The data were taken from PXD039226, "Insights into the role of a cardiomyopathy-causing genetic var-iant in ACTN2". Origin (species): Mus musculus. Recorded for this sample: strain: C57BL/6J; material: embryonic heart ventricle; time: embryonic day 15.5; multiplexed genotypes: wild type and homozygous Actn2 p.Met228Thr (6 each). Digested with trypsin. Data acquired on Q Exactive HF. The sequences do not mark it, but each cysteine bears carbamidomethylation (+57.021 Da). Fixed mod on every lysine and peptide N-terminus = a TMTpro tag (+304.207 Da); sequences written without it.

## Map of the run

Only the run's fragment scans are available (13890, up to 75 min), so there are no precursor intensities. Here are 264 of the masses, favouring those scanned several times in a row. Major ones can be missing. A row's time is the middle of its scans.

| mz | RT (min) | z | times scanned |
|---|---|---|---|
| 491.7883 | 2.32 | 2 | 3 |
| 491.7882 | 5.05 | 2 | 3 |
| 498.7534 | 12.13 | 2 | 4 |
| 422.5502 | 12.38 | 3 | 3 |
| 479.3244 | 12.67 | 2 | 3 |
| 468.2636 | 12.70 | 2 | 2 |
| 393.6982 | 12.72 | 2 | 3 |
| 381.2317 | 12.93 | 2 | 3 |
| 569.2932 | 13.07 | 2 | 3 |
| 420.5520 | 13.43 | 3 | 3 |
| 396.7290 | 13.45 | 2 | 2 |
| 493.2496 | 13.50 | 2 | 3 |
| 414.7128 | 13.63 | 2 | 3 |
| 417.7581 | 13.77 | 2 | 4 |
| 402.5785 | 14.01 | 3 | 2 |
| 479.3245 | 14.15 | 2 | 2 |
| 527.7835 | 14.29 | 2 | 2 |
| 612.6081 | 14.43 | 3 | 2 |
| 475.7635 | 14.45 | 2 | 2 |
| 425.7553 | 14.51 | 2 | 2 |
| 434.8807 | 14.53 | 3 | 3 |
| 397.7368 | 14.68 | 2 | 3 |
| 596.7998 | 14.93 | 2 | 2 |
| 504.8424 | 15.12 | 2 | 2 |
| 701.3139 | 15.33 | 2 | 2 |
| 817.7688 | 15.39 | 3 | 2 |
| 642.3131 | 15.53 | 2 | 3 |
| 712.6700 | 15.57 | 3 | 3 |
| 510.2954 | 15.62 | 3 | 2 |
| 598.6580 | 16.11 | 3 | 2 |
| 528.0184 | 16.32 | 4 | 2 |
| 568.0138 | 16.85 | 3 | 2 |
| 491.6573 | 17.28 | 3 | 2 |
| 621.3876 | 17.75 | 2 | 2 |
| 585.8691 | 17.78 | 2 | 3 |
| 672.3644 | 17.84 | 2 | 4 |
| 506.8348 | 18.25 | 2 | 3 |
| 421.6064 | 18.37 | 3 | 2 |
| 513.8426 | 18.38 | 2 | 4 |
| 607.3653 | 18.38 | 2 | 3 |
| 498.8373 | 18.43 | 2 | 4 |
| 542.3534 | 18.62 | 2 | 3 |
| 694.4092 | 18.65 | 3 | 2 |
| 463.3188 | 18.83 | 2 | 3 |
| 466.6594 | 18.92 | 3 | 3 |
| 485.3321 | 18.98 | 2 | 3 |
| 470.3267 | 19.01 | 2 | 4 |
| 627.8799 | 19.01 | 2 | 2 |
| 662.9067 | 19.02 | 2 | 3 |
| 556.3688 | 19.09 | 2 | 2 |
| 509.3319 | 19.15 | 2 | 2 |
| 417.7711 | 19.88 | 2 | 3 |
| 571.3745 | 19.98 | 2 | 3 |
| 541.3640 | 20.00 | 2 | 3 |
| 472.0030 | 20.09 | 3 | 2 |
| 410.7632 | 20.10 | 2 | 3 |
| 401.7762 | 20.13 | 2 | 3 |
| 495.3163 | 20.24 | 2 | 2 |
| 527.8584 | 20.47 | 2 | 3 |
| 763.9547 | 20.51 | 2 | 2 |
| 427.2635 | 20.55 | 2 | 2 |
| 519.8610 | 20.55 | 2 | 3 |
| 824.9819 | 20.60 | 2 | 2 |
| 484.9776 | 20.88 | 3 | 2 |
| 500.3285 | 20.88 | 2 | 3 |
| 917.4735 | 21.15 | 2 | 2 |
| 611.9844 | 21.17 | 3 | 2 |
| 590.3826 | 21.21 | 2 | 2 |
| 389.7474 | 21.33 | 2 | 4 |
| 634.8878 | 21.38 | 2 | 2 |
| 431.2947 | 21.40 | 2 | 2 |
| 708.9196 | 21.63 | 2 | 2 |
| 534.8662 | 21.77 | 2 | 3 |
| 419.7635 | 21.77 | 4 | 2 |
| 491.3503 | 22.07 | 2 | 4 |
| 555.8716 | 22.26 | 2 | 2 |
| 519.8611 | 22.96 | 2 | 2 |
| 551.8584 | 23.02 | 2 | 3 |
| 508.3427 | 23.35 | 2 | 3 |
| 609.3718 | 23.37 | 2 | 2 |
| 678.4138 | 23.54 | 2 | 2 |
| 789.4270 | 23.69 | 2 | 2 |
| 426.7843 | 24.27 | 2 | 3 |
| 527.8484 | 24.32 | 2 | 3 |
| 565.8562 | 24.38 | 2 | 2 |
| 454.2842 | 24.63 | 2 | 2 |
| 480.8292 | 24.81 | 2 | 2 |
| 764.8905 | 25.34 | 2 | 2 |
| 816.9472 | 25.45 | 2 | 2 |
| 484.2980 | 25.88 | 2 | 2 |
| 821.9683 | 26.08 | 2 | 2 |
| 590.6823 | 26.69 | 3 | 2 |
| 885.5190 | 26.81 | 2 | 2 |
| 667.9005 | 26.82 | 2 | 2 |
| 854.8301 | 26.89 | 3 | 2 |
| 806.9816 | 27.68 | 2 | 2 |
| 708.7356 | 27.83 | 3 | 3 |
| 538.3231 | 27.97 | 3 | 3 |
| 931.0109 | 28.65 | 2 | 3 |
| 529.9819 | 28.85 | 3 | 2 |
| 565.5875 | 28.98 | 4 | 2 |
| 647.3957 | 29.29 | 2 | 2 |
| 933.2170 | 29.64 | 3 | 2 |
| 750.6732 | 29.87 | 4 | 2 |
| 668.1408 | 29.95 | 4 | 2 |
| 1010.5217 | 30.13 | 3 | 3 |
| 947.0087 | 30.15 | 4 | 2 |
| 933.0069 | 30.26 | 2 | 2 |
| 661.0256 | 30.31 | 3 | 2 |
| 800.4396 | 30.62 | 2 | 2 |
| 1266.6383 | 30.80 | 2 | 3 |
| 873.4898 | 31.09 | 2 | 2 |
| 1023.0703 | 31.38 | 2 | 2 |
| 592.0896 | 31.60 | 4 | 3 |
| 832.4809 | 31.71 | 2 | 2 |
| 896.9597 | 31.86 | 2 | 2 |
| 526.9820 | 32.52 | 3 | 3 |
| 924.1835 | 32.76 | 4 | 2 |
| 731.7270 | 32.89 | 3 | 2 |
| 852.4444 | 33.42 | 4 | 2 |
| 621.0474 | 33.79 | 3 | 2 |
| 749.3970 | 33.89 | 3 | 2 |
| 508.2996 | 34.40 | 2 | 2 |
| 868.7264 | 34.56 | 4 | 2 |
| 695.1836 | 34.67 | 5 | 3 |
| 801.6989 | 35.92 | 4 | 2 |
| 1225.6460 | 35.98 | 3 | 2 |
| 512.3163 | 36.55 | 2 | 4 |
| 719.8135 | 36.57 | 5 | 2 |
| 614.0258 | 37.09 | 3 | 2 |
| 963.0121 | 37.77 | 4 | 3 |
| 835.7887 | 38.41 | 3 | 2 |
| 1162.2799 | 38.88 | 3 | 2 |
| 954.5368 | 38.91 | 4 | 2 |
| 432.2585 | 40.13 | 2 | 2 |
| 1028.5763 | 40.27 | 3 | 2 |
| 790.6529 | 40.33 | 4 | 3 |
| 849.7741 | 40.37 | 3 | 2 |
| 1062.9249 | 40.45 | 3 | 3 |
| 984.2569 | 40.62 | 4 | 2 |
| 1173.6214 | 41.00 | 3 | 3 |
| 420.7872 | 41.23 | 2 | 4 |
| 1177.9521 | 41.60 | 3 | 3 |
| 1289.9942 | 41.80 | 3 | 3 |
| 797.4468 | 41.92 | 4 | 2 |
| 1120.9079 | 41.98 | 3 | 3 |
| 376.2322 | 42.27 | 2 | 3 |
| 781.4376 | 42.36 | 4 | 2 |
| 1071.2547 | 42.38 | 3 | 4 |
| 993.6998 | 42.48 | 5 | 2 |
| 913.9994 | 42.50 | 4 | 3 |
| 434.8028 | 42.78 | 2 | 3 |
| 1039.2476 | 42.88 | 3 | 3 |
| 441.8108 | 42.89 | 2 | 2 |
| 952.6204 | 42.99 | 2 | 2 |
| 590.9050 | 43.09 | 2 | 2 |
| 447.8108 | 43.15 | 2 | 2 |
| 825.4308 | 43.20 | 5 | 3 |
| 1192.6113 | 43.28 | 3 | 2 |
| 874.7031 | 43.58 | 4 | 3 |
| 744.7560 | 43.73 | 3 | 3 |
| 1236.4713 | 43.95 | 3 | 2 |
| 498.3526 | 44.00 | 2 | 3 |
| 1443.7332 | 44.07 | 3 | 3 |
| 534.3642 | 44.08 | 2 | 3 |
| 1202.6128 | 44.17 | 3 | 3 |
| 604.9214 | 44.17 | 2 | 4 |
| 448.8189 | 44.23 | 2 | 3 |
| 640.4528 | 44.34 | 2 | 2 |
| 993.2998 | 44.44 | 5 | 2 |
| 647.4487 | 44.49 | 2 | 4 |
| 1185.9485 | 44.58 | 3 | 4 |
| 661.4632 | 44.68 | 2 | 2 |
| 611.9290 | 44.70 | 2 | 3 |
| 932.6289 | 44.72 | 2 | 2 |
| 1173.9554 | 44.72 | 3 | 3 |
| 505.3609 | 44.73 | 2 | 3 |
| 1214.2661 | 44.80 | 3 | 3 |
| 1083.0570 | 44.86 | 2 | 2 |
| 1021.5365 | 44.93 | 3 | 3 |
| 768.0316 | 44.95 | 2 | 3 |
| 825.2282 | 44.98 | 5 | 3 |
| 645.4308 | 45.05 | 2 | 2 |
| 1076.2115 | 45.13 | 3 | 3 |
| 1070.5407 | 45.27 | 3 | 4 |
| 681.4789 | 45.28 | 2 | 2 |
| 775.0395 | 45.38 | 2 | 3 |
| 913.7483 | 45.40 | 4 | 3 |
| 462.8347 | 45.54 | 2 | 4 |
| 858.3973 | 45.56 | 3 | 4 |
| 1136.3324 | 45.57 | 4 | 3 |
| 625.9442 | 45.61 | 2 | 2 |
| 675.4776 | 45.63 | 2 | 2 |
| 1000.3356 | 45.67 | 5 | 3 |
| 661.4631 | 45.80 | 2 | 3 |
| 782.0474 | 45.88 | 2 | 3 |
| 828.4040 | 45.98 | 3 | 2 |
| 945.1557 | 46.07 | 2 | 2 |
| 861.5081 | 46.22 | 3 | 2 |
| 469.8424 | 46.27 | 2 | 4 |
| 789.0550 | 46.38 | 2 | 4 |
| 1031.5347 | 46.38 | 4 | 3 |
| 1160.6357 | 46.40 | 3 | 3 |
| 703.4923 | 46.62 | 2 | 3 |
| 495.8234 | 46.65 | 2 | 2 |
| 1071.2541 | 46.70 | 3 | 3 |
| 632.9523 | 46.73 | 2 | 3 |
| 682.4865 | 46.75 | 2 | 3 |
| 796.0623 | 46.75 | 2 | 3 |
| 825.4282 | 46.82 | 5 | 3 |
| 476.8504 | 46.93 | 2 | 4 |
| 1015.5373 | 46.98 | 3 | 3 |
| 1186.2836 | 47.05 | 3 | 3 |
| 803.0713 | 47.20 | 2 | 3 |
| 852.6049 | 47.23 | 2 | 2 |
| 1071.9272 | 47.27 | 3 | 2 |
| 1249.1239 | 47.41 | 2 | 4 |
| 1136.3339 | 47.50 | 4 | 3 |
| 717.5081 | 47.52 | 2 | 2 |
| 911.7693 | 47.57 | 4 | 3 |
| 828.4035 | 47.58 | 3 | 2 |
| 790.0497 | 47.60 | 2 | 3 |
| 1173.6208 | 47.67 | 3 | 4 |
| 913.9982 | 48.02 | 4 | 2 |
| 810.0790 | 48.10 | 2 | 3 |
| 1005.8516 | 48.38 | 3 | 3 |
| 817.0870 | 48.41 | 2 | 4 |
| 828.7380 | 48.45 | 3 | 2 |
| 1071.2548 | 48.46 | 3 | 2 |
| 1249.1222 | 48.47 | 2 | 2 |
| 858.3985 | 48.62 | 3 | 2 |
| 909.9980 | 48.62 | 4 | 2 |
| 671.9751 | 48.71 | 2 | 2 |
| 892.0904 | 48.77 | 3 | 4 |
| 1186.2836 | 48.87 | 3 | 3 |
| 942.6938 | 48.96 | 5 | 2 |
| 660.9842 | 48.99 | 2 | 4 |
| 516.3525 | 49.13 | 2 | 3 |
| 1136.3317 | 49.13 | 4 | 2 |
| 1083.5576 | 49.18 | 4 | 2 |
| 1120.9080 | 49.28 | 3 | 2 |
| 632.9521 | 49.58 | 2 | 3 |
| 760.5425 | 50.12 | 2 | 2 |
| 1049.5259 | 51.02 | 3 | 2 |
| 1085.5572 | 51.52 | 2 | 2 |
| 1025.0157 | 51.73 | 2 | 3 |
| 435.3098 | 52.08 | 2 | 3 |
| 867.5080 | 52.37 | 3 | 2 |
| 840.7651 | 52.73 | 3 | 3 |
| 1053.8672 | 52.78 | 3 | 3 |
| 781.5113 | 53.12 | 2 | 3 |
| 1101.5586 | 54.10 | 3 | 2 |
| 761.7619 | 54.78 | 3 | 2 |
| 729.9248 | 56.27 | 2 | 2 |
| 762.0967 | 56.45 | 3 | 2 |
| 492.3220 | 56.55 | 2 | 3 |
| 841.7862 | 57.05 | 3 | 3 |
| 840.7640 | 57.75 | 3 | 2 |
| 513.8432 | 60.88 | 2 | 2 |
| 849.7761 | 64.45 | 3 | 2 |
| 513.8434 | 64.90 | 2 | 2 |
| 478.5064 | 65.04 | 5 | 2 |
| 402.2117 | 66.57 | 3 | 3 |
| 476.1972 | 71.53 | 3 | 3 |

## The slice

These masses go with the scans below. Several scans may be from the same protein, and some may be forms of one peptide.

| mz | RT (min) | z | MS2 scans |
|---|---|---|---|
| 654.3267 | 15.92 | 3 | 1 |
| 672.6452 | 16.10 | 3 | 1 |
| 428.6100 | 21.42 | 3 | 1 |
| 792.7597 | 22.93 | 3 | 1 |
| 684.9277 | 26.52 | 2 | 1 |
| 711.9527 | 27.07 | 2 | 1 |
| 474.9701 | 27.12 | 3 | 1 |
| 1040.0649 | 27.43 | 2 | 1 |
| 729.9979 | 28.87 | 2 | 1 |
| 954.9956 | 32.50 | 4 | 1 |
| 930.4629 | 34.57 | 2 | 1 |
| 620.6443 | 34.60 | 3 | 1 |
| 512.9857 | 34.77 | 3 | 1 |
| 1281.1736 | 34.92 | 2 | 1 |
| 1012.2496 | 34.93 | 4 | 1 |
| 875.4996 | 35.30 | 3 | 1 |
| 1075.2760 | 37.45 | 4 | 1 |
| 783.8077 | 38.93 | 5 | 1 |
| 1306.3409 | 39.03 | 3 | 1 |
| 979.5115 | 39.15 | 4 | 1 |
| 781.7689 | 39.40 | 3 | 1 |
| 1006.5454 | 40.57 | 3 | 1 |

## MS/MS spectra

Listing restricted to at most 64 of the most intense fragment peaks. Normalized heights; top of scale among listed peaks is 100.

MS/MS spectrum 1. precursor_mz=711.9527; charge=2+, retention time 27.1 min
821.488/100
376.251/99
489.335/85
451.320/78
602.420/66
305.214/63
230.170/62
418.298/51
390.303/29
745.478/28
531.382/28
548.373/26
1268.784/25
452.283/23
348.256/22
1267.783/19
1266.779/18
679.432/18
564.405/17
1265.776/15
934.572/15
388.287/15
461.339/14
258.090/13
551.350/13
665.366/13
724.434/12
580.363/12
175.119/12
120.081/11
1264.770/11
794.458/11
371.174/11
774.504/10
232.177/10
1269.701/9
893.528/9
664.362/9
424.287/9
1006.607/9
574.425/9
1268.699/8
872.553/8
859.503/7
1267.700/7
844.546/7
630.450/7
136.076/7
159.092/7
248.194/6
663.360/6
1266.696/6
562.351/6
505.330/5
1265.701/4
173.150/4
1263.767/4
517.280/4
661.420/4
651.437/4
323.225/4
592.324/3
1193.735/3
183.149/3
Best candidate: AILPCIK (prob. 65%) or AIIPCIK (prob. 35%)
Leucine and isoleucine cannot be told apart here.
From: Eukaryotic initiation factor 4A-I (Eif4a1, P60843) (or a close relative)
Explained peaks, taking the likeliest candidate: y_1 = 451.320, y_2 = 564.405, y_3 = 724.434, y_4 = 821.488, y_5 = 934.572, b_1 = 376.251, b_2 = 489.335, b_3 = 602.420, b_5 = 859.503, a_1 = 348.256, a_2 = 461.339, a_3 = 574.425, PC internal = 258.090, LPC internal = 371.174, intact tag = 305.214

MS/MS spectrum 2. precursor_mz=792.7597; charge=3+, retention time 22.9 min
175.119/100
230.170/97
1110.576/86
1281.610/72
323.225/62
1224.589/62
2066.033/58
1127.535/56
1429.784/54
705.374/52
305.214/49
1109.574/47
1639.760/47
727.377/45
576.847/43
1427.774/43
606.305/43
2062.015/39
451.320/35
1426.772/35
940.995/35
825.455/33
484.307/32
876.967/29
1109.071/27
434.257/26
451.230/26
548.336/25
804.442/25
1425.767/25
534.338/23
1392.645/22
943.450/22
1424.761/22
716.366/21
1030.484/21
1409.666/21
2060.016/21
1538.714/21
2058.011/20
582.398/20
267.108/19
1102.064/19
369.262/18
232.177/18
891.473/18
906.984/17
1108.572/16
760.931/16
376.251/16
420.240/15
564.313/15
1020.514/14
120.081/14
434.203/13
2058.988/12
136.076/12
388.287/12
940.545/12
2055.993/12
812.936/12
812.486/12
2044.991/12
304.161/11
Best candidate: KTEQGPPSSEYIFER (prob. 99%)
From: Ornithine aminotransferase, mitochondrial (Oat, P29758)
Explained peaks: y_1 = 175.119, y_2 = 304.161, y_3 = 451.230, y_4 = 564.313, y_5 = 727.377, y_7 = 943.450, y_8 = 1030.484, y_9 = 1127.535, y_10 = 1224.589, y_11 = 1281.610, y_12 = 1409.666, y_13 = 1538.714, y_14 = 1639.760, b_1²⁺ = 369.262, b_3²⁺ = 484.307, b_4²⁺ = 548.336, b_5²⁺ = 576.847, b_9²⁺ = 760.931, b_10²⁺ = 825.455, b_11²⁺ = 906.984, y_3-NH3 = 434.203, y_12-NH3 = 1392.645, immonium F = 120.081, immonium Y = 136.076, intact tag = 305.214

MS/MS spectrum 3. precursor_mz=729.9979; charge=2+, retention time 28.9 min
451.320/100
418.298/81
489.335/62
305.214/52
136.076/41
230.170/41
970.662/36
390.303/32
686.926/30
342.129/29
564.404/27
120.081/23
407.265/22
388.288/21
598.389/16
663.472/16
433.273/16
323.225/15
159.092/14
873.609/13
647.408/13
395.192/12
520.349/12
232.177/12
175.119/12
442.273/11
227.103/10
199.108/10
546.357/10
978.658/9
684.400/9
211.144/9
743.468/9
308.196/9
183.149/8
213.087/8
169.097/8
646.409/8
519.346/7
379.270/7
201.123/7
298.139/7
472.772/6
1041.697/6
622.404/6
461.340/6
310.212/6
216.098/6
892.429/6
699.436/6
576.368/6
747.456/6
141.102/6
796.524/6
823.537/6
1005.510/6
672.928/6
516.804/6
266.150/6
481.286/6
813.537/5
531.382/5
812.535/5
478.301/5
Best candidate: LAPPLVIK (prob. 99%)
From: Ornithine aminotransferase, mitochondrial (Oat, P29758)
Explained peaks: y_1 = 451.320, y_2 = 564.404, y_3 = 663.472, y_5 = 873.609, y_6 = 970.662, y_7 = 1041.697, b_1 = 418.298, b_2 = 489.335, b_5 = 796.524, a_1 = 390.303, a_2 = 461.340, APP internal = 266.150, PPL internal = 308.196, PLV internal = 310.212, PPLV internal = 407.265, PPLVI internal = 520.349, intact tag = 305.214

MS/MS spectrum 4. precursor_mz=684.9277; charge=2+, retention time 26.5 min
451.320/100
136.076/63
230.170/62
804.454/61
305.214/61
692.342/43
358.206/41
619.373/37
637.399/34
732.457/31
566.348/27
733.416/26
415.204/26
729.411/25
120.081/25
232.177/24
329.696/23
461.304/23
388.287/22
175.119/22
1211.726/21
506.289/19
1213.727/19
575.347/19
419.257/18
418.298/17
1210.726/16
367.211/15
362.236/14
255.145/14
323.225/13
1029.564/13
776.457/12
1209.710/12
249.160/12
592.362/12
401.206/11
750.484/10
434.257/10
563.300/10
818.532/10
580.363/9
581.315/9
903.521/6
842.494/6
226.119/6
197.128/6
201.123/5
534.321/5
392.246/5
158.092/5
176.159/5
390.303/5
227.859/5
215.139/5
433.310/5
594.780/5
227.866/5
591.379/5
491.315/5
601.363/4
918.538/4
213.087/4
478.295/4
Best candidate: GLSGIWK (prob. 95%)
From: Uncharacterized protein (Cfap70, Q9D3P3)
Explained peaks: y_1 = 451.320, y_2 = 637.399, y_3 = 750.484, b_1 = 362.236, b_4 = 619.373, b_5 = 732.457, b_6 = 918.538, y_1-H2O = 433.310, b_4-H2O = 601.363, a_4 = 591.379, intact tag = 305.214
Further peaks fit a co-eluting peptide: GVNTGAVGSYIYDK [z=3] - b_2 = 461.304, y_2 = 566.348, b_3 = 575.347, y_3 = 729.411, b_5 = 733.416, b_6 = 804.454, y_4 = 842.494, b_7 = 903.521

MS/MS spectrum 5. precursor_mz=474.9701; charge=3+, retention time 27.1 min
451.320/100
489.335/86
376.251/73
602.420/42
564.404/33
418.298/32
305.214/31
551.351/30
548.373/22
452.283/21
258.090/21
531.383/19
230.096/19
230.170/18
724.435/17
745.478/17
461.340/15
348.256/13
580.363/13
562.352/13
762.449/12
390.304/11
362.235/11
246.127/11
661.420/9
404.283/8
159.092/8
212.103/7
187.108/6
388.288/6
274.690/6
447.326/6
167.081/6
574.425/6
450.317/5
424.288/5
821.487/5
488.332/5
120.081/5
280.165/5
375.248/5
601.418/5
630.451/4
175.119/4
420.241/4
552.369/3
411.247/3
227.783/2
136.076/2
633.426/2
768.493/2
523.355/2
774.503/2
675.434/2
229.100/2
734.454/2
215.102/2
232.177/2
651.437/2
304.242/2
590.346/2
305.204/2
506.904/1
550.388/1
Best candidate: AILPCIK (prob. 65%) or AIIPCIK (prob. 35%)
Leucine and isoleucine cannot be told apart here.
From: Eukaryotic initiation factor 4A-I (Eif4a1, P60843) (or a close relative)
Explained peaks, taking the likeliest candidate: y_1 = 451.320, y_2 = 564.404, y_3 = 724.435, y_4 = 821.487, y_4²⁺ = 411.247, b_1 = 376.251, b_2 = 489.335, b_3 = 602.420, a_1 = 348.256, a_2 = 461.340, a_3 = 574.425, PC-CO internal = 230.096, PC internal = 258.090, intact tag = 305.214

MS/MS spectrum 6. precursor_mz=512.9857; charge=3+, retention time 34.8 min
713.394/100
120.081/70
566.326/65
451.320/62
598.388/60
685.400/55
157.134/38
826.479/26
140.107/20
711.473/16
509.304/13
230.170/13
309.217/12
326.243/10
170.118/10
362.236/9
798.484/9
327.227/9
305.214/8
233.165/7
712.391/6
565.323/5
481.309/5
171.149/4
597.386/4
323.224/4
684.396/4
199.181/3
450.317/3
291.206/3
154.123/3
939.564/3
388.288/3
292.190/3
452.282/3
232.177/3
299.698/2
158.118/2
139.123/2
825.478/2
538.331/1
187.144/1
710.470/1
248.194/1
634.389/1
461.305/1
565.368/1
Best candidate: GFGFILFK (prob. 99%)
From: Heterogeneous nuclear ribonucleoprotein A/B (Hnrnpab, Q99020)
Explained peaks: y_1 = 451.320, y_2 = 598.388, y_2²⁺ = 299.698, y_3 = 711.473, b_1 = 362.236, b_2 = 509.304, b_3 = 566.326, b_4 = 713.394, b_5 = 826.479, b_6 = 939.564, a_2 = 481.309, a_3 = 538.331, a_4 = 685.400, a_5 = 798.484, immonium F = 120.081, intact tag = 305.214

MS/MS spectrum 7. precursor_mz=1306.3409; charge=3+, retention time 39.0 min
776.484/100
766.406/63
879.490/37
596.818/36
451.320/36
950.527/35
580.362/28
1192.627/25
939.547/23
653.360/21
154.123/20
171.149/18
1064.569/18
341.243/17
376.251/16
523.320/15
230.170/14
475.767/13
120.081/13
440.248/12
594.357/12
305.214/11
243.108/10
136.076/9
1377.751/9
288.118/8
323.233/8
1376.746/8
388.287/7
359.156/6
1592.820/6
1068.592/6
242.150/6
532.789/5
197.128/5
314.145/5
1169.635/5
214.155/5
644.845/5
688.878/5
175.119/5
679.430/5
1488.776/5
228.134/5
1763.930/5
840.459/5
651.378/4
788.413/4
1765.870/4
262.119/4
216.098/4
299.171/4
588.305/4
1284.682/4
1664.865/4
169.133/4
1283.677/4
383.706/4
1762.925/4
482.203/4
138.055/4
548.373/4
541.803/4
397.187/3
Best candidate: AFAGDIANQLATDAVQIFGGYGFNTEYPVEK at M+2 (prob. 55%) or AFAGDIANQLATDAVQIFGGYGFN[Deamidated]TEYPVEK at M+1 (prob. 40%)
The extra dalton could be deamidation or an isotope peak.
From: Medium-chain specific acyl-CoA dehydrogenase, mitochondrial (Acadm, P45952)
Explained peaks, taking the likeliest candidate: y_1 = 451.320, y_2 = 580.362, y_3 = 679.430, y_4 = 776.484, y_5 = 939.547, y_6 = 1068.592, y_7 = 1169.635, y_8 = 1283.677, b_1 = 376.251, b_2 = 523.320, b_3 = 594.357, b_4 = 651.378, b_5 = 766.406, b_6 = 879.490, b_7 = 950.527, b_8 = 1064.569, b_9 = 1192.627, b_11 = 1376.746, b_13 = 1592.820, b_15 = 1762.925, PV-CO internal = 169.133, PV internal = 197.128, QL-CO internal = 214.155, NT internal = 216.098, VQ internal = 228.134, QL internal = 242.150, NQ internal = 243.108, FN internal = 262.119, ATD internal = 288.118, IAN internal = 299.171, ANQ internal = 314.145, ATDA internal = 359.156, YGFN internal = 482.203, immonium F = 120.081, immonium Y = 136.076, intact tag = 305.214, y_8 isotope = 1284.682, b_11 isotope = 1377.751, b_15 isotope = 1763.930

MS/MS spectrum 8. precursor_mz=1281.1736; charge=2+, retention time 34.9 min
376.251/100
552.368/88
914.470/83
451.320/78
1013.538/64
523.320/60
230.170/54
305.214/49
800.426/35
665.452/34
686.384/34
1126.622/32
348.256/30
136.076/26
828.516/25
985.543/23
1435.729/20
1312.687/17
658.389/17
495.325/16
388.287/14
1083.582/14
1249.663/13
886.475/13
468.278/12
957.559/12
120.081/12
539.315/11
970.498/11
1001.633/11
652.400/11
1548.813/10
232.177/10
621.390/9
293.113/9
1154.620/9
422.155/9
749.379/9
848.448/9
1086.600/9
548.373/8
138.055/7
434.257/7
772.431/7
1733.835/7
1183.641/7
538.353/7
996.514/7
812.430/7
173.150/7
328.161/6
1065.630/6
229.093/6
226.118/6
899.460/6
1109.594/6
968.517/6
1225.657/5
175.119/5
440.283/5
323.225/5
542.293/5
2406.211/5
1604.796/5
Best candidate: AFYNNVLGEYEEYITK (prob. 99%)
From: Ornithine aminotransferase, mitochondrial (Oat, P29758)
Explained peaks: y_1 = 451.320, y_2 = 552.368, y_3 = 665.452, y_4 = 828.516, y_5 = 957.559, y_6 = 1086.600, y_7 = 1249.663, y_9 = 1435.729, y_10 = 1548.813, b_1 = 376.251, b_2 = 523.320, b_3 = 686.384, b_4 = 800.426, b_5 = 914.470, b_6 = 1013.538, b_7 = 1126.622, b_8 = 1183.641, b_9 = 1312.687, b_11 = 1604.796, b_12 = 1733.835, b_6-NH3 = 996.514, b_7-NH3 = 1109.594, a_1 = 348.256, a_2 = 495.325, a_3 = 658.389, a_4 = 772.431, a_5 = 886.475, a_6 = 985.543, NN internal = 229.093, EY internal = 293.113, NNV internal = 328.161, EYE internal = 422.155, immonium F = 120.081, immonium Y = 136.076, intact tag = 305.214

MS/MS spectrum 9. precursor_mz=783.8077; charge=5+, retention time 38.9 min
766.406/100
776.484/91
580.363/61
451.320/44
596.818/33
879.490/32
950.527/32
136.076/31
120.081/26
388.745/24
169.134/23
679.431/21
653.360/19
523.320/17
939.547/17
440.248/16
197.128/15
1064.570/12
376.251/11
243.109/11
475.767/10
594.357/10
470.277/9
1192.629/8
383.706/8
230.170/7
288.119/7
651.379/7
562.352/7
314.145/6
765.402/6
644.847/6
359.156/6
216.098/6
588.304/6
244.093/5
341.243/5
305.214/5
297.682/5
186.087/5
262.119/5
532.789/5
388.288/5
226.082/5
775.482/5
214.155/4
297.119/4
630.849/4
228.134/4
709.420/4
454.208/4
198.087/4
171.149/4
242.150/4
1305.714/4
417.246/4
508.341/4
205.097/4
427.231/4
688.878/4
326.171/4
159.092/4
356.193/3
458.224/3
Best candidate: AFAGDIANQLATDAVQIFGGYGFNTEYPVEK (prob. 99%)
From: Medium-chain specific acyl-CoA dehydrogenase, mitochondrial (Acadm, P45952)
Explained peaks: y_1 = 451.320, y_2 = 580.363, y_3 = 679.431, y_4 = 776.484, y_4²⁺ = 388.745, y_5 = 939.547, y_5²⁺ = 470.277, b_1 = 376.251, b_2 = 523.320, b_3 = 594.357, b_4 = 651.379, b_5 = 766.406, b_6 = 879.490, b_7 = 950.527, b_8 = 1064.570, b_9 = 1192.629, b_10 = 1305.714, y_2-H2O = 562.352, PV-CO internal = 169.134, AN internal = 186.087, PV internal = 197.128, NT-H2O internal = 198.087, FG internal = 205.097, QL-CO internal = 214.155, NT internal = 216.098, VQ internal = 228.134, QL internal = 242.150, NQ internal = 243.109, AGD internal = 244.093, FN internal = 262.119, ATD internal = 288.119, ANQ internal = 314.145, PVE internal = 326.171, NQL internal = 356.193, ATDA internal = 359.156, IANQ internal = 427.231, immonium F = 120.081, immonium Y = 136.076, intact tag = 305.214

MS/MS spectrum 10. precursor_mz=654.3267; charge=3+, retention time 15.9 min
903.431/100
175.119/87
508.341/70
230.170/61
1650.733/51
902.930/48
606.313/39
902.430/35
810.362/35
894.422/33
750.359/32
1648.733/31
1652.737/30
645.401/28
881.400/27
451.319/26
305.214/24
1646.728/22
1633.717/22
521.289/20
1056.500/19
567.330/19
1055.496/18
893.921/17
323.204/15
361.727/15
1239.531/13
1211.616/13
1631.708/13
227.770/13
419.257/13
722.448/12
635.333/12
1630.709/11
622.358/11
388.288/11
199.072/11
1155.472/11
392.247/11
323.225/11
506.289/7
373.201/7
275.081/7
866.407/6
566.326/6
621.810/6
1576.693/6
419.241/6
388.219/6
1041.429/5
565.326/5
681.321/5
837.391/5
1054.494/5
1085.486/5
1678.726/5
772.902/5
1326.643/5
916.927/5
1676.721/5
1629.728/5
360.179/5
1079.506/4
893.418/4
Best candidate: NSEDSSAEDKDR (prob. 99%)
From: Serine/threonine-protein phosphatase 4 regulatory subunit 1 (Ppp4r1, E9QPR5)
Explained peaks: y_1 = 175.119, y_3 = 722.448, y_3²⁺ = 361.727, y_4²⁺ = 419.241, y_8 = 1211.616, y_8²⁺ = 606.313, y_9 = 1326.643, b_1 = 419.257, b_2 = 506.289, b_3 = 635.333, b_4 = 750.359, b_5 = 837.391, b_9 = 1239.531, intact tag = 305.214
Further peaks fit a co-eluting peptide: SECEACNCHGK [z=3] - y_1 = 451.319, y_2 = 508.341, b_2 = 521.289, y_3 = 645.401, b_3 = 681.321, b_4 = 810.362, b_5 = 881.400, b_6 = 1041.429, y_6 = 1079.506, b_7 = 1155.472

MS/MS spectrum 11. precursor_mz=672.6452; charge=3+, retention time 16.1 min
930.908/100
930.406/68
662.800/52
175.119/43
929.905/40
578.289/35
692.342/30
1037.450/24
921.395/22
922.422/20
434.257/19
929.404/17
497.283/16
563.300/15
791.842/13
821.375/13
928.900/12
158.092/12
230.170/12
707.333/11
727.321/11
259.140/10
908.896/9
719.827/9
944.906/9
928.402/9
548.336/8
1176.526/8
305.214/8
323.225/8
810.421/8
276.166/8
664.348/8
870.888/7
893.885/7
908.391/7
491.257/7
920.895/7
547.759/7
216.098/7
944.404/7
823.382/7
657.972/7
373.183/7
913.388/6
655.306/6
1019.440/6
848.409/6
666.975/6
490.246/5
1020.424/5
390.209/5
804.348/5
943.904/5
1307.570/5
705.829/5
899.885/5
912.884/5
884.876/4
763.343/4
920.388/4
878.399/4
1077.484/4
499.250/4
Best candidate: EEEMRDTNESTNTR (prob. 99%)
From: Transmembrane emp24 domain-containing protein 10 (Tmed10, Q9D1D4)
Explained peaks: y_1 = 175.119, y_2 = 276.166, y_3 = 390.209, y_4 = 491.257, y_5 = 578.289, y_6 = 707.333, y_7 = 821.375, y_8 = 922.422, y_9 = 1037.450, y_11²⁺ = 662.800, y_12²⁺ = 727.321, y_13²⁺ = 791.842, b_1 = 434.257, b_2 = 563.300, b_3 = 692.342, b_4 = 823.382, b_5²⁺ = 490.246, b_6²⁺ = 547.759, b_8²⁺ = 655.306, b_9²⁺ = 719.827, b_10²⁺ = 763.343, b_12²⁺ = 870.888, y_1-NH3 = 158.092, y_2-NH3 = 259.140, y_3-NH3 = 373.183, y_7-NH3 = 804.348, y_9-H2O = 1019.440, y_9-NH3 = 1020.424, y_10-NH3 = 1176.526, y_11-NH3 = 1307.570, b_6-NH3 = 1077.484, a_3 = 664.348, parent-NH3³⁺ = 666.975, TN internal = 216.098, intact tag = 305.214

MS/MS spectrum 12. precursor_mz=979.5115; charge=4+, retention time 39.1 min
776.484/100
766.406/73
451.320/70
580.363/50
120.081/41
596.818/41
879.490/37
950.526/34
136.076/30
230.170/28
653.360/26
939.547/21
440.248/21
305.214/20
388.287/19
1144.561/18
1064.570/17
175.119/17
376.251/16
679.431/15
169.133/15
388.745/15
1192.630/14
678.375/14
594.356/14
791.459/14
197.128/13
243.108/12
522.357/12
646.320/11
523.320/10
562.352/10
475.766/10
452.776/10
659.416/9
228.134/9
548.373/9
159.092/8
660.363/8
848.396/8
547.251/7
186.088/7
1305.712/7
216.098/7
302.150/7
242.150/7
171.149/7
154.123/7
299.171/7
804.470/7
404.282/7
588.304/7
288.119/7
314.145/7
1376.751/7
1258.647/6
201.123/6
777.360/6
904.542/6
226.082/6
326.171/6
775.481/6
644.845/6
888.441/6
The same neutral mass as scan 9, at another charge and at about the same time. Shared peaks include scan 9's b_9, b_10, y_1, y_2, y_3, y_4, y_4²⁺ and y_5.
Best candidate: AFAGDIANQLATDAVQIFGGYGFNTEYPVEK (prob. 99%)
From: Medium-chain specific acyl-CoA dehydrogenase, mitochondrial (Acadm, P45952)
Explained peaks: y_1 = 451.320, y_2 = 580.363, y_3 = 679.431, y_4 = 776.484, y_4²⁺ = 388.745, y_5 = 939.547, b_1 = 376.251, b_2 = 523.320, b_3 = 594.356, b_5 = 766.406, b_6 = 879.490, b_7 = 950.526, b_8 = 1064.570, b_9 = 1192.630, b_10 = 1305.712, b_11 = 1376.751, y_2-H2O = 562.352, PV-CO internal = 169.133, AN internal = 186.088, PV internal = 197.128, NT internal = 216.098, VQ internal = 228.134, QL internal = 242.150, NQ internal = 243.108, ATD internal = 288.119, IAN internal = 299.171, ANQ internal = 314.145, PVE internal = 326.171, immonium F = 120.081, immonium Y = 136.076, intact tag = 305.214
Further peaks fit a co-eluting peptide: ASGASILSTLANLEGEETFEVTMLGQAEEVVQER [z=4] - y_1 = 175.119, b_5 = 678.375, b_6 = 791.459, y_7 = 888.441, b_7 = 904.542, y_10 = 1144.561

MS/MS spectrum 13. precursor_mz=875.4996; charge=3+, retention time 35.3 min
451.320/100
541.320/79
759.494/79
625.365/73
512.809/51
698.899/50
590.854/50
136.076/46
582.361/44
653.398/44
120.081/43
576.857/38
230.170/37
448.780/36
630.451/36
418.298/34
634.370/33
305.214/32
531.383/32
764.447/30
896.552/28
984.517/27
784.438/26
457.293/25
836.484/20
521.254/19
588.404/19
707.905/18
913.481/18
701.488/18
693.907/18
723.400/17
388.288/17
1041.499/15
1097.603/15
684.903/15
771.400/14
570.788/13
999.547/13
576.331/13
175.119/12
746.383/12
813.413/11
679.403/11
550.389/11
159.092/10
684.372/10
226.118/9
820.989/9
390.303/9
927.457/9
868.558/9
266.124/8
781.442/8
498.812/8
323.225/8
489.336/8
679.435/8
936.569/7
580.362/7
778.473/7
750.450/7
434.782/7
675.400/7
Best candidate: LLVEHQGVSFLLAEMAMK (prob. 99%)
From: Medium-chain specific acyl-CoA dehydrogenase, mitochondrial (Acadm, P45952)
Explained peaks: y_1 = 451.320, y_2 = 582.361, y_3 = 653.398, y_4 = 784.438, y_5 = 913.481, y_6 = 984.517, y_7 = 1097.603, b_1 = 418.298, b_2 = 531.383, b_3 = 630.451, b_4 = 759.494, b_5 = 896.552, b_5²⁺ = 448.780, b_6²⁺ = 512.809, b_7²⁺ = 541.320, b_8²⁺ = 590.854, b_9²⁺ = 634.370, b_10²⁺ = 707.905, b_11²⁺ = 764.447, b_12²⁺ = 820.989, b_9-H2O²⁺ = 625.365, b_10-H2O²⁺ = 698.899, a_1 = 390.303, a_5 = 868.558, HQ internal = 266.124, immonium F = 120.081, intact tag = 305.214

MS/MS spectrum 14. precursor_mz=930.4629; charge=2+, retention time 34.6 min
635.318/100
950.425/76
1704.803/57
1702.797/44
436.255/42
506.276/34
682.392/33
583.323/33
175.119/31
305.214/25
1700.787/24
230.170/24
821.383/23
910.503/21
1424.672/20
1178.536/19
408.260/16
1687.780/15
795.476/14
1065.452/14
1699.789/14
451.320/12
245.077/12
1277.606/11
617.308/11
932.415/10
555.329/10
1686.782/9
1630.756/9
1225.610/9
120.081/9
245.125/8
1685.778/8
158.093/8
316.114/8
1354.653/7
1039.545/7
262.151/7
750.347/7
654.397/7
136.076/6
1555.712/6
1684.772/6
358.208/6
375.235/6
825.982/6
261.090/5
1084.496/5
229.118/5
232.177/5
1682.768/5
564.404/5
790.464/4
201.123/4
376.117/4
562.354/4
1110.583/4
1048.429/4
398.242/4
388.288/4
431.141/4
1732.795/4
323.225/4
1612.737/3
Best candidate: MFVLDEADEMLSR (prob. 99%)
From: Eukaryotic initiation factor 4A-I (Eif4a1, P60843) (or a close relative)
Explained peaks: y_1 = 175.119, y_2 = 262.151, y_3 = 375.235, y_4 = 506.276, y_5 = 635.318, y_6 = 750.347, y_7 = 821.383, y_8 = 950.425, y_9 = 1065.452, y_10 = 1178.536, y_11 = 1277.606, y_12 = 1424.672, b_1 = 436.255, b_2 = 583.323, b_3 = 682.392, b_4 = 795.476, b_5 = 910.503, b_6 = 1039.545, b_7 = 1110.583, b_8 = 1225.610, b_9 = 1354.653, y_1-NH3 = 158.093, y_2-NH3 = 245.125, y_3-NH3 = 358.208, y_5-H2O = 617.308, y_8-H2O = 932.415, y_9-NH3 = 1048.429, a_1 = 408.260, a_2 = 555.329, a_3 = 654.397, LS internal = 201.123, LD internal = 229.118, DE internal = 245.077, EM internal = 261.090, DEA internal = 316.114, DEM internal = 376.117, DEAD internal = 431.141, immonium F = 120.081, intact tag = 305.214

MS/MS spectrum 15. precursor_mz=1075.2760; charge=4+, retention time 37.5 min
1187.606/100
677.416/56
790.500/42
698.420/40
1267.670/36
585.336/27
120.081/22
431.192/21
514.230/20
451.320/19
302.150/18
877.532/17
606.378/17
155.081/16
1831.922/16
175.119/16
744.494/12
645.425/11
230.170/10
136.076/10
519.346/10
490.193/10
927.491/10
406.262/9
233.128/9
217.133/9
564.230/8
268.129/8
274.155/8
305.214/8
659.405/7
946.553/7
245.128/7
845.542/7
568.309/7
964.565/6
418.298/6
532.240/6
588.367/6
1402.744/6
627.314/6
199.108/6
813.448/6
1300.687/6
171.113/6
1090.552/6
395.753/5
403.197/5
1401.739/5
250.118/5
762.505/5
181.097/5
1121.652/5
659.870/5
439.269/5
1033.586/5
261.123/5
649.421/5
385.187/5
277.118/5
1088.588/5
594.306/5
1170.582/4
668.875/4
Best candidate: TLSAISSSTDPTSYDGFGPFMPGFETIPYNDLPALER (prob. 99%)
From: Ornithine aminotransferase, mitochondrial (Oat, P29758)
Explained peaks: y_1 = 175.119, y_5 = 585.336, y_6 = 698.420, y_7 = 813.448, y_8 = 927.491, y_9 = 1090.552, y_10 = 1187.606, y_10²⁺ = 594.306, y_11 = 1300.687, y_12 = 1401.739, y_16 = 1831.922, b_1 = 406.262, b_2 = 519.346, b_3 = 606.378, b_4 = 677.416, b_5 = 790.500, b_6 = 877.532, b_7 = 964.565, b_10 = 1267.670, y_5-NH3 = 568.309, y_10-NH3 = 1170.582, b_3-H2O = 588.367, b_4-H2O = 659.405, b_7-H2O = 946.553, b_8-H2O = 1033.586, a_4 = 649.421, a_5 = 762.505, GP internal = 155.081, PT-CO internal = 171.113, PT-H2O internal = 181.097, PT internal = 199.108, PF-CO internal = 217.133, PY-CO internal = 233.128, PF internal = 245.128, PY internal = 261.123, FE internal = 277.118, FGP internal = 302.150, PGFE internal = 431.192, PYND internal = 490.193, PGFET internal = 532.240, PTSYD internal = 564.230, immonium F = 120.081, immonium Y = 136.076, intact tag = 305.214, y_12 isotope = 1402.744

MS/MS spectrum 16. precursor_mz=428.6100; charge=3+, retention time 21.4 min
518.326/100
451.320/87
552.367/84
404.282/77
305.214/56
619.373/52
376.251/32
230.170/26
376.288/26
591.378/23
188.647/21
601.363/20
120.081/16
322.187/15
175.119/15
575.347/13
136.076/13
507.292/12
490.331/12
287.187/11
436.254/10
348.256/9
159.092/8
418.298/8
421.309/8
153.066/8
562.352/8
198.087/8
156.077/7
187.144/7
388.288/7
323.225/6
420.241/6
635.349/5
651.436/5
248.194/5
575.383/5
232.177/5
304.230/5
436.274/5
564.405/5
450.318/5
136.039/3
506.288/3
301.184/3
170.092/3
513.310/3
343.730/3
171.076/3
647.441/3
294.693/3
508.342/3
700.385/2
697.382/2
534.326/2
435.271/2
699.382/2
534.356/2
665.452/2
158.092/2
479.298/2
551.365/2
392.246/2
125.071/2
Best candidate: SVAGTLK (prob. 95%)
From: Sad1 and UNC84 domain containing 1 (Sun1, D3YUW9)
Explained peaks: y_1 = 451.320, y_2 = 564.405, y_3 = 665.452, b_1 = 392.246, b_3 = 562.352, b_4 = 619.373, y_3-H2O = 647.441, b_4-H2O = 601.363, a_3 = 534.356, a_4 = 591.378, intact tag = 305.214

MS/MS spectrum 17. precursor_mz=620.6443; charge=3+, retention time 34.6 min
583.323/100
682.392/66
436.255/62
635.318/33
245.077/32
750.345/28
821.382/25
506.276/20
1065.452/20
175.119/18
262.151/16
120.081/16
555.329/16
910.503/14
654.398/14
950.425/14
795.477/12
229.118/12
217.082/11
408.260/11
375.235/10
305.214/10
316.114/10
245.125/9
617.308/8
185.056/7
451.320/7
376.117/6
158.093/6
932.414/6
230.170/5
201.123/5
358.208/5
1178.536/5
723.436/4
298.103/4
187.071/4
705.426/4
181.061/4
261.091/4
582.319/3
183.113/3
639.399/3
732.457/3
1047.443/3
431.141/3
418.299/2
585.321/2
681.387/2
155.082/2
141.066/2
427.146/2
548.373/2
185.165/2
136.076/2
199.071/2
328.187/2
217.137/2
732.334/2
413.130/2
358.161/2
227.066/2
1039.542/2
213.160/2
Same neutral mass as scan 14, at another charge and at about the same time. Recurring here: that scan's y_3, y_4, y_5, y_6, y_7, y_8, y_9 and y_10.
Best candidate: MFVLDEADEMLSR (prob. 99%)
From: Eukaryotic initiation factor 4A-I (Eif4a1, P60843) (or a close relative)
Explained peaks: y_1 = 175.119, y_2 = 262.151, y_3 = 375.235, y_4 = 506.276, y_5 = 635.318, y_6 = 750.345, y_7 = 821.382, y_8 = 950.425, y_9 = 1065.452, y_10 = 1178.536, b_1 = 436.255, b_2 = 583.323, b_3 = 682.392, b_4 = 795.477, b_5 = 910.503, b_6 = 1039.542, y_1-NH3 = 158.093, y_2-NH3 = 245.125, y_3-NH3 = 358.208, y_5-H2O = 617.308, y_6-H2O = 732.334, y_8-H2O = 932.414, y_9-H2O = 1047.443, a_1 = 408.260, a_2 = 555.329, a_3 = 654.398, LS-H2O internal = 183.113, VL-CO internal = 185.165, AD internal = 187.071, LS internal = 201.123, VL internal = 213.160, DE-CO internal = 217.082, DE-H2O internal = 227.066, LD internal = 229.118, DE internal = 245.077, EM internal = 261.091, DEA-H2O internal = 298.103, DEA internal = 316.114, VLD internal = 328.187, LDE internal = 358.161, DEM internal = 376.117, DEAD internal = 431.141, immonium F = 120.081, intact tag = 305.214

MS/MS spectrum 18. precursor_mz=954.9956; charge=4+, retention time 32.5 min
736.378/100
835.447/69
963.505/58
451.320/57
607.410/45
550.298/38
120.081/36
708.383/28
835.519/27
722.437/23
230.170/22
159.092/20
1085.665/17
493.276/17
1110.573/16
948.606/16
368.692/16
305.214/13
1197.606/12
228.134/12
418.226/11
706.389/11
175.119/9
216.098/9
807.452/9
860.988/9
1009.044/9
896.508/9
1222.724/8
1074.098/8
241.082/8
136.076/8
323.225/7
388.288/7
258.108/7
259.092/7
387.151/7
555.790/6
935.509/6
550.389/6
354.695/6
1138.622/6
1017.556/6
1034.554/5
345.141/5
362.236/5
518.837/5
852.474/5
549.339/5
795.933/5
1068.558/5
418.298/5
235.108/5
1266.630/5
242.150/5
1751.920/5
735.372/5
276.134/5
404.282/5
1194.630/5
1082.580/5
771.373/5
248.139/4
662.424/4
Best candidate: GMGWVQFSSQEELQNALQQEHHIIDGVK (prob. 99%)
From: SRA stem-loop-interacting RNA-binding protein, mitochondrial (Slirp, Q9D8T7)
Explained peaks: y_1 = 451.320, y_2 = 550.389, y_3 = 607.410, y_4 = 722.437, y_5 = 835.519, y_6 = 948.606, y_7 = 1085.665, y_8 = 1222.724, y_12²⁺ = 860.988, y_13²⁺ = 896.508, y_15²⁺ = 1017.556, y_16²⁺ = 1074.098, y_17²⁺ = 1138.622, b_1 = 362.236, b_2 = 493.276, b_3 = 550.298, b_4 = 736.378, b_5 = 835.447, b_6 = 963.505, b_7 = 1110.573, b_8 = 1197.606, y_11-NH3²⁺ = 795.933, y_12-NH3²⁺ = 852.474, y_15-NH3²⁺ = 1009.044, y_18-NH3²⁺ = 1194.630, b_9-H2O = 1266.630, a_4 = 708.383, a_5 = 807.452, a_6 = 935.509, a_7 = 1082.580, SQ internal = 216.098, VQ internal = 228.134, FS internal = 235.108, EE-H2O internal = 241.082, LQ internal = 242.150, QF-CO internal = 248.139, QE internal = 258.108, EE internal = 259.092, QF internal = 276.134, SQE internal = 345.141, QEE internal = 387.151, immonium F = 120.081, immonium W = 159.092, intact tag = 305.214

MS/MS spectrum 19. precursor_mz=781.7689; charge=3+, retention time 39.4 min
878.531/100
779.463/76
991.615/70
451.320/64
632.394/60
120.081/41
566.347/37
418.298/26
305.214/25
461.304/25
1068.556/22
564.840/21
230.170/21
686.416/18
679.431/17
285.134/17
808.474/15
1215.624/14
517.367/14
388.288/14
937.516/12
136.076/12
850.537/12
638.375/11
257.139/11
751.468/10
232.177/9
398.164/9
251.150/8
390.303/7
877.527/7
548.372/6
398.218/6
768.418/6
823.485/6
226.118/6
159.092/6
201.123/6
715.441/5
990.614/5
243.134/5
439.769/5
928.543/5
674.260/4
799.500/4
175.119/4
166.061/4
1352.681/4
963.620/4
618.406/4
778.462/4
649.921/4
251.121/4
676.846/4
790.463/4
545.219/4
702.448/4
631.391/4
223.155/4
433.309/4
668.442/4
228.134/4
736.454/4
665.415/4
Best candidate: LVDFVIHFMEEIDK (prob. 99%)
From: Actin-related protein 2/3 complex subunit 4 (Arpc4, P59999)
Explained peaks: y_1 = 451.320, y_2 = 566.347, y_3 = 679.431, y_4 = 808.474, y_5 = 937.516, y_6 = 1068.556, y_7 = 1215.624, y_8 = 1352.681, y_8²⁺ = 676.846, b_1 = 418.298, b_2 = 517.367, b_3 = 632.394, b_4 = 779.463, b_5 = 878.531, b_6 = 991.615, b_7²⁺ = 564.840, b_8²⁺ = 638.375, b_10²⁺ = 768.418, y_1-H2O = 433.309, y_4-H2O = 790.463, a_1 = 390.303, a_4 = 751.468, a_5 = 850.537, a_6 = 963.620, IH-CO internal = 223.155, EI internal = 243.134, IH internal = 251.150, HF-CO internal = 257.139, HF internal = 285.134, IHF internal = 398.218, HFME internal = 545.219, immonium F = 120.081, intact tag = 305.214

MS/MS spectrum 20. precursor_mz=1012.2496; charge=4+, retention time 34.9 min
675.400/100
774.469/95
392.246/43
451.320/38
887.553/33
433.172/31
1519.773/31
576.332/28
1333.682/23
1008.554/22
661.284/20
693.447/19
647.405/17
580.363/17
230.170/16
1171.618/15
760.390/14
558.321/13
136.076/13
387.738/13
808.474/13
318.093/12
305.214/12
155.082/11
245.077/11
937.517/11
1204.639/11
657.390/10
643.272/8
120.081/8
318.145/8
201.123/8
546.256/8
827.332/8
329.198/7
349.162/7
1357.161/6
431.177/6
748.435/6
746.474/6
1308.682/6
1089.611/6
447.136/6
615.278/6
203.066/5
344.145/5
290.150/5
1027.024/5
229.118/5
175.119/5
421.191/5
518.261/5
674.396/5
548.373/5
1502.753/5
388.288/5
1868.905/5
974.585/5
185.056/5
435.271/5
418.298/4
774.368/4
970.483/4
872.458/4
Best candidate: SPSVVISDDEPGYDLDLFCIPNHYAEDLEK (prob. 99%)
From: Hypoxanthine-guanine phosphoribosyltransferase (Hprt1, P00493)
Explained peaks: y_1 = 451.320, y_2 = 580.363, y_3 = 693.447, y_4 = 808.474, y_5 = 937.517, y_6 = 1008.554, y_7 = 1171.618, y_8 = 1308.682, y_10 = 1519.773, y_10²⁺ = 760.390, y_13²⁺ = 970.483, y_14²⁺ = 1027.024, y_20²⁺ = 1357.161, b_1 = 392.246, b_3 = 576.332, b_4 = 675.400, b_5 = 774.469, b_6 = 887.553, b_7 = 974.585, b_8 = 1089.611, b_9 = 1204.639, b_10 = 1333.682, y_10-NH3 = 1502.753, b_3-H2O = 558.321, b_4-H2O = 657.390, a_4 = 647.405, a_5 = 746.474, PG internal = 155.082, SD-H2O internal = 185.056, IS internal = 201.123, SD internal = 203.066, DL internal = 229.118, DE internal = 245.077, SDD internal = 318.093, PGY internal = 318.145, DLD internal = 344.145, PNH internal = 349.162, LFC internal = 421.191, ISDD internal = 431.177, PGYD internal = 433.172, SDDE internal = 447.136, PGYDL internal = 546.256, PGYDLD internal = 661.284, immonium F = 120.081, immonium Y = 136.076, intact tag = 305.214

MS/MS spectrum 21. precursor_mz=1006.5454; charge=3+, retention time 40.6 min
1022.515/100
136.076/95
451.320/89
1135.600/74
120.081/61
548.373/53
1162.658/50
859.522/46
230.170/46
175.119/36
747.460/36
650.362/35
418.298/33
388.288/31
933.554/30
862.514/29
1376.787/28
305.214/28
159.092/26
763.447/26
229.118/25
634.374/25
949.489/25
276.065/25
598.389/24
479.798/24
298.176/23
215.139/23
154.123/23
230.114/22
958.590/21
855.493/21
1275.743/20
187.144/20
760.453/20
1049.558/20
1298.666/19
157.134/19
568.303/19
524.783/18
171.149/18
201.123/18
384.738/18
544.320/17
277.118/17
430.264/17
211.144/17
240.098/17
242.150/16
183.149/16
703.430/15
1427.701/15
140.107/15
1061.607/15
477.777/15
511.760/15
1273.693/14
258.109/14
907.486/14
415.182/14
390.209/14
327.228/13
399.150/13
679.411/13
Best candidate: LDTLCDLYETLTITQAVIFINTR (prob. 65%) or LDTLCDLYETLTITQAVIFLNTR (prob. 35%)
Leucine and isoleucine cannot be told apart here.
From: Eukaryotic initiation factor 4A-I (Eif4a1, P60843) (or a close relative)
Explained peaks, taking the likeliest candidate: y_1 = 175.119, y_3 = 390.209, y_5 = 650.362, y_6 = 763.447, y_7 = 862.514, y_8 = 933.554, y_9 = 1061.607, y_10 = 1162.658, y_11 = 1275.743, y_12 = 1376.787, b_1 = 418.298, b_3 = 634.374, b_4 = 747.460, b_5 = 907.486, b_6 = 1022.515, b_7 = 1135.600, b_8 = 1298.666, b_9 = 1427.701, TL-CO internal = 187.144, DL-CO internal = 201.123, TL internal = 215.139, DL internal = 229.118, TQ internal = 230.114, CD internal = 276.065, immonium F = 120.081, immonium Y = 136.076, intact tag = 305.214

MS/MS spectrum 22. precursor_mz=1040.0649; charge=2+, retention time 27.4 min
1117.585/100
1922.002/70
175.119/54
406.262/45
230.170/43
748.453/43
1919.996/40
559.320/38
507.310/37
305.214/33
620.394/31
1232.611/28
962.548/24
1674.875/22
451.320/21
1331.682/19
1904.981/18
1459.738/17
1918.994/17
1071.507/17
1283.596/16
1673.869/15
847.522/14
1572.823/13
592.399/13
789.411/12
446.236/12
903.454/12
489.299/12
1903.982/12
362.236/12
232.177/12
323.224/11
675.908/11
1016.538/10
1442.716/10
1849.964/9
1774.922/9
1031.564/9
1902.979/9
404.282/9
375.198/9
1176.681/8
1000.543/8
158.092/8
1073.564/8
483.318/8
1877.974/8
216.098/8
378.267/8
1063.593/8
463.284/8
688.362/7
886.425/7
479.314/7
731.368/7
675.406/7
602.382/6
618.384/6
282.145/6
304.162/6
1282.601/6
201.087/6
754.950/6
Best candidate: TTLQVDTLNTELAAER (prob. 99%)
From: Myosin-10 (Myh10, Q61879)
Explained peaks: y_1 = 175.119, y_2 = 304.162, y_3 = 375.198, y_4 = 446.236, y_5 = 559.320, y_6 = 688.362, y_7 = 789.411, y_8 = 903.454, y_9 = 1016.538, y_10 = 1117.585, y_11 = 1232.611, y_12 = 1331.682, y_13 = 1459.738, y_14 = 1572.823, y_15 = 1673.869, b_1 = 406.262, b_2 = 507.310, b_3 = 620.394, b_4 = 748.453, b_5 = 847.522, b_6 = 962.548, b_7 = 1063.593, b_8 = 1176.681, y_1-NH3 = 158.092, y_8-NH3 = 886.425, y_13-NH3 = 1442.716, b_2-H2O = 489.299, b_3-H2O = 602.382, a_1 = 378.267, a_2 = 479.314, a_3 = 592.399, AE internal = 201.087, NT internal = 216.098, intact tag = 305.214, y_15 isotope = 1674.875

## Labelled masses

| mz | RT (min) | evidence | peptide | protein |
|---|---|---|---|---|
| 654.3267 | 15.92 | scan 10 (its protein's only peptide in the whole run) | NSEDSSAEDKDR | Ppp4r1 (rests on one peptide) |
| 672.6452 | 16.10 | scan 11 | EEEMRDTNESTNTR | Tmed10 |
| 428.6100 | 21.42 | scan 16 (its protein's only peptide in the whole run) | SVAGTLK | Sun1 (rests on one peptide) |
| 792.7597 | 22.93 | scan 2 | KTEQGPPSSEYIFER | Oat |
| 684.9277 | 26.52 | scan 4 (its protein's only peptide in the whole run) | GLSGIWK | Cfap70 (rests on one peptide) |
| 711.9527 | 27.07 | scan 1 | AILPCIK (I or L uncertain) | Eif4a1 (or a close relative) |
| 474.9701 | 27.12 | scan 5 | AILPCIK (I or L uncertain) | Eif4a1 (or a close relative) |
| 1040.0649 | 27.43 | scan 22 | TTLQVDTLNTELAAER | Myh10 |
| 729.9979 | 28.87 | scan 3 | LAPPLVIK | Oat |
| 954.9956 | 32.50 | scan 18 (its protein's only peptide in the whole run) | GMGWVQFSSQEELQNALQQEHHIIDGVK | Slirp (rests on one peptide) |
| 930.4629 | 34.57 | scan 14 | MFVLDEADEMLSR | Eif4a1 (or a close relative) |
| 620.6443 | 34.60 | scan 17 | MFVLDEADEMLSR | Eif4a1 (or a close relative) |
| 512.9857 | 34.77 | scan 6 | GFGFILFK | Hnrnpab |
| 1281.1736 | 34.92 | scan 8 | AFYNNVLGEYEEYITK | Oat |
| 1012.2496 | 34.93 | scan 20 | SPSVVISDDEPGYDLDLFCIPNHYAEDLEK | Hprt1 |
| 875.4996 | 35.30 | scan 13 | LLVEHQGVSFLLAEMAMK | Acadm |
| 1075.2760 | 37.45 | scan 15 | TLSAISSSTDPTSYDGFGPFMPGFETIPYNDLPALER | Oat |
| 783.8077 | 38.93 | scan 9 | AFAGDIANQLATDAVQIFGGYGFNTEYPVEK | Acadm |
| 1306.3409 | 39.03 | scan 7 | AFAGDIANQLATDAVQIFGGYGFNTEYPVEK at M+2 (uncertain) | Acadm |
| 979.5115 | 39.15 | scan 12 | AFAGDIANQLATDAVQIFGGYGFNTEYPVEK | Acadm |
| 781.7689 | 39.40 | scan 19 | LVDFVIHFMEEIDK | Arpc4 |
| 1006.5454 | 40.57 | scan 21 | LDTLCDLYETLTITQAVIFINTR (I or L uncertain) | Eif4a1 (or a close relative) |

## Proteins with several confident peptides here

- Scans 1, 5, 14, 17 and 21: 3 peptides of Eukaryotic initiation factor 4A-I (Eif4a1, P60843). These scans cover residues 62-68, 178-190 and 260-282 of its 406 residues. Each could also come from a close relative.
- Scans 2, 3, 8 and 15: 4 peptides of Ornithine aminotransferase, mitochondrial (Oat, P29758). These scans cover residues 32-46, 114-129, 181-217 and 414-421 of its 439 residues.
- Scans 7, 9, 12 and 13: 2 peptides of Medium-chain specific acyl-CoA dehydrogenase, mitochondrial (Acadm, P45952). These scans cover residues 312-329 and 359-389 of its 421 residues.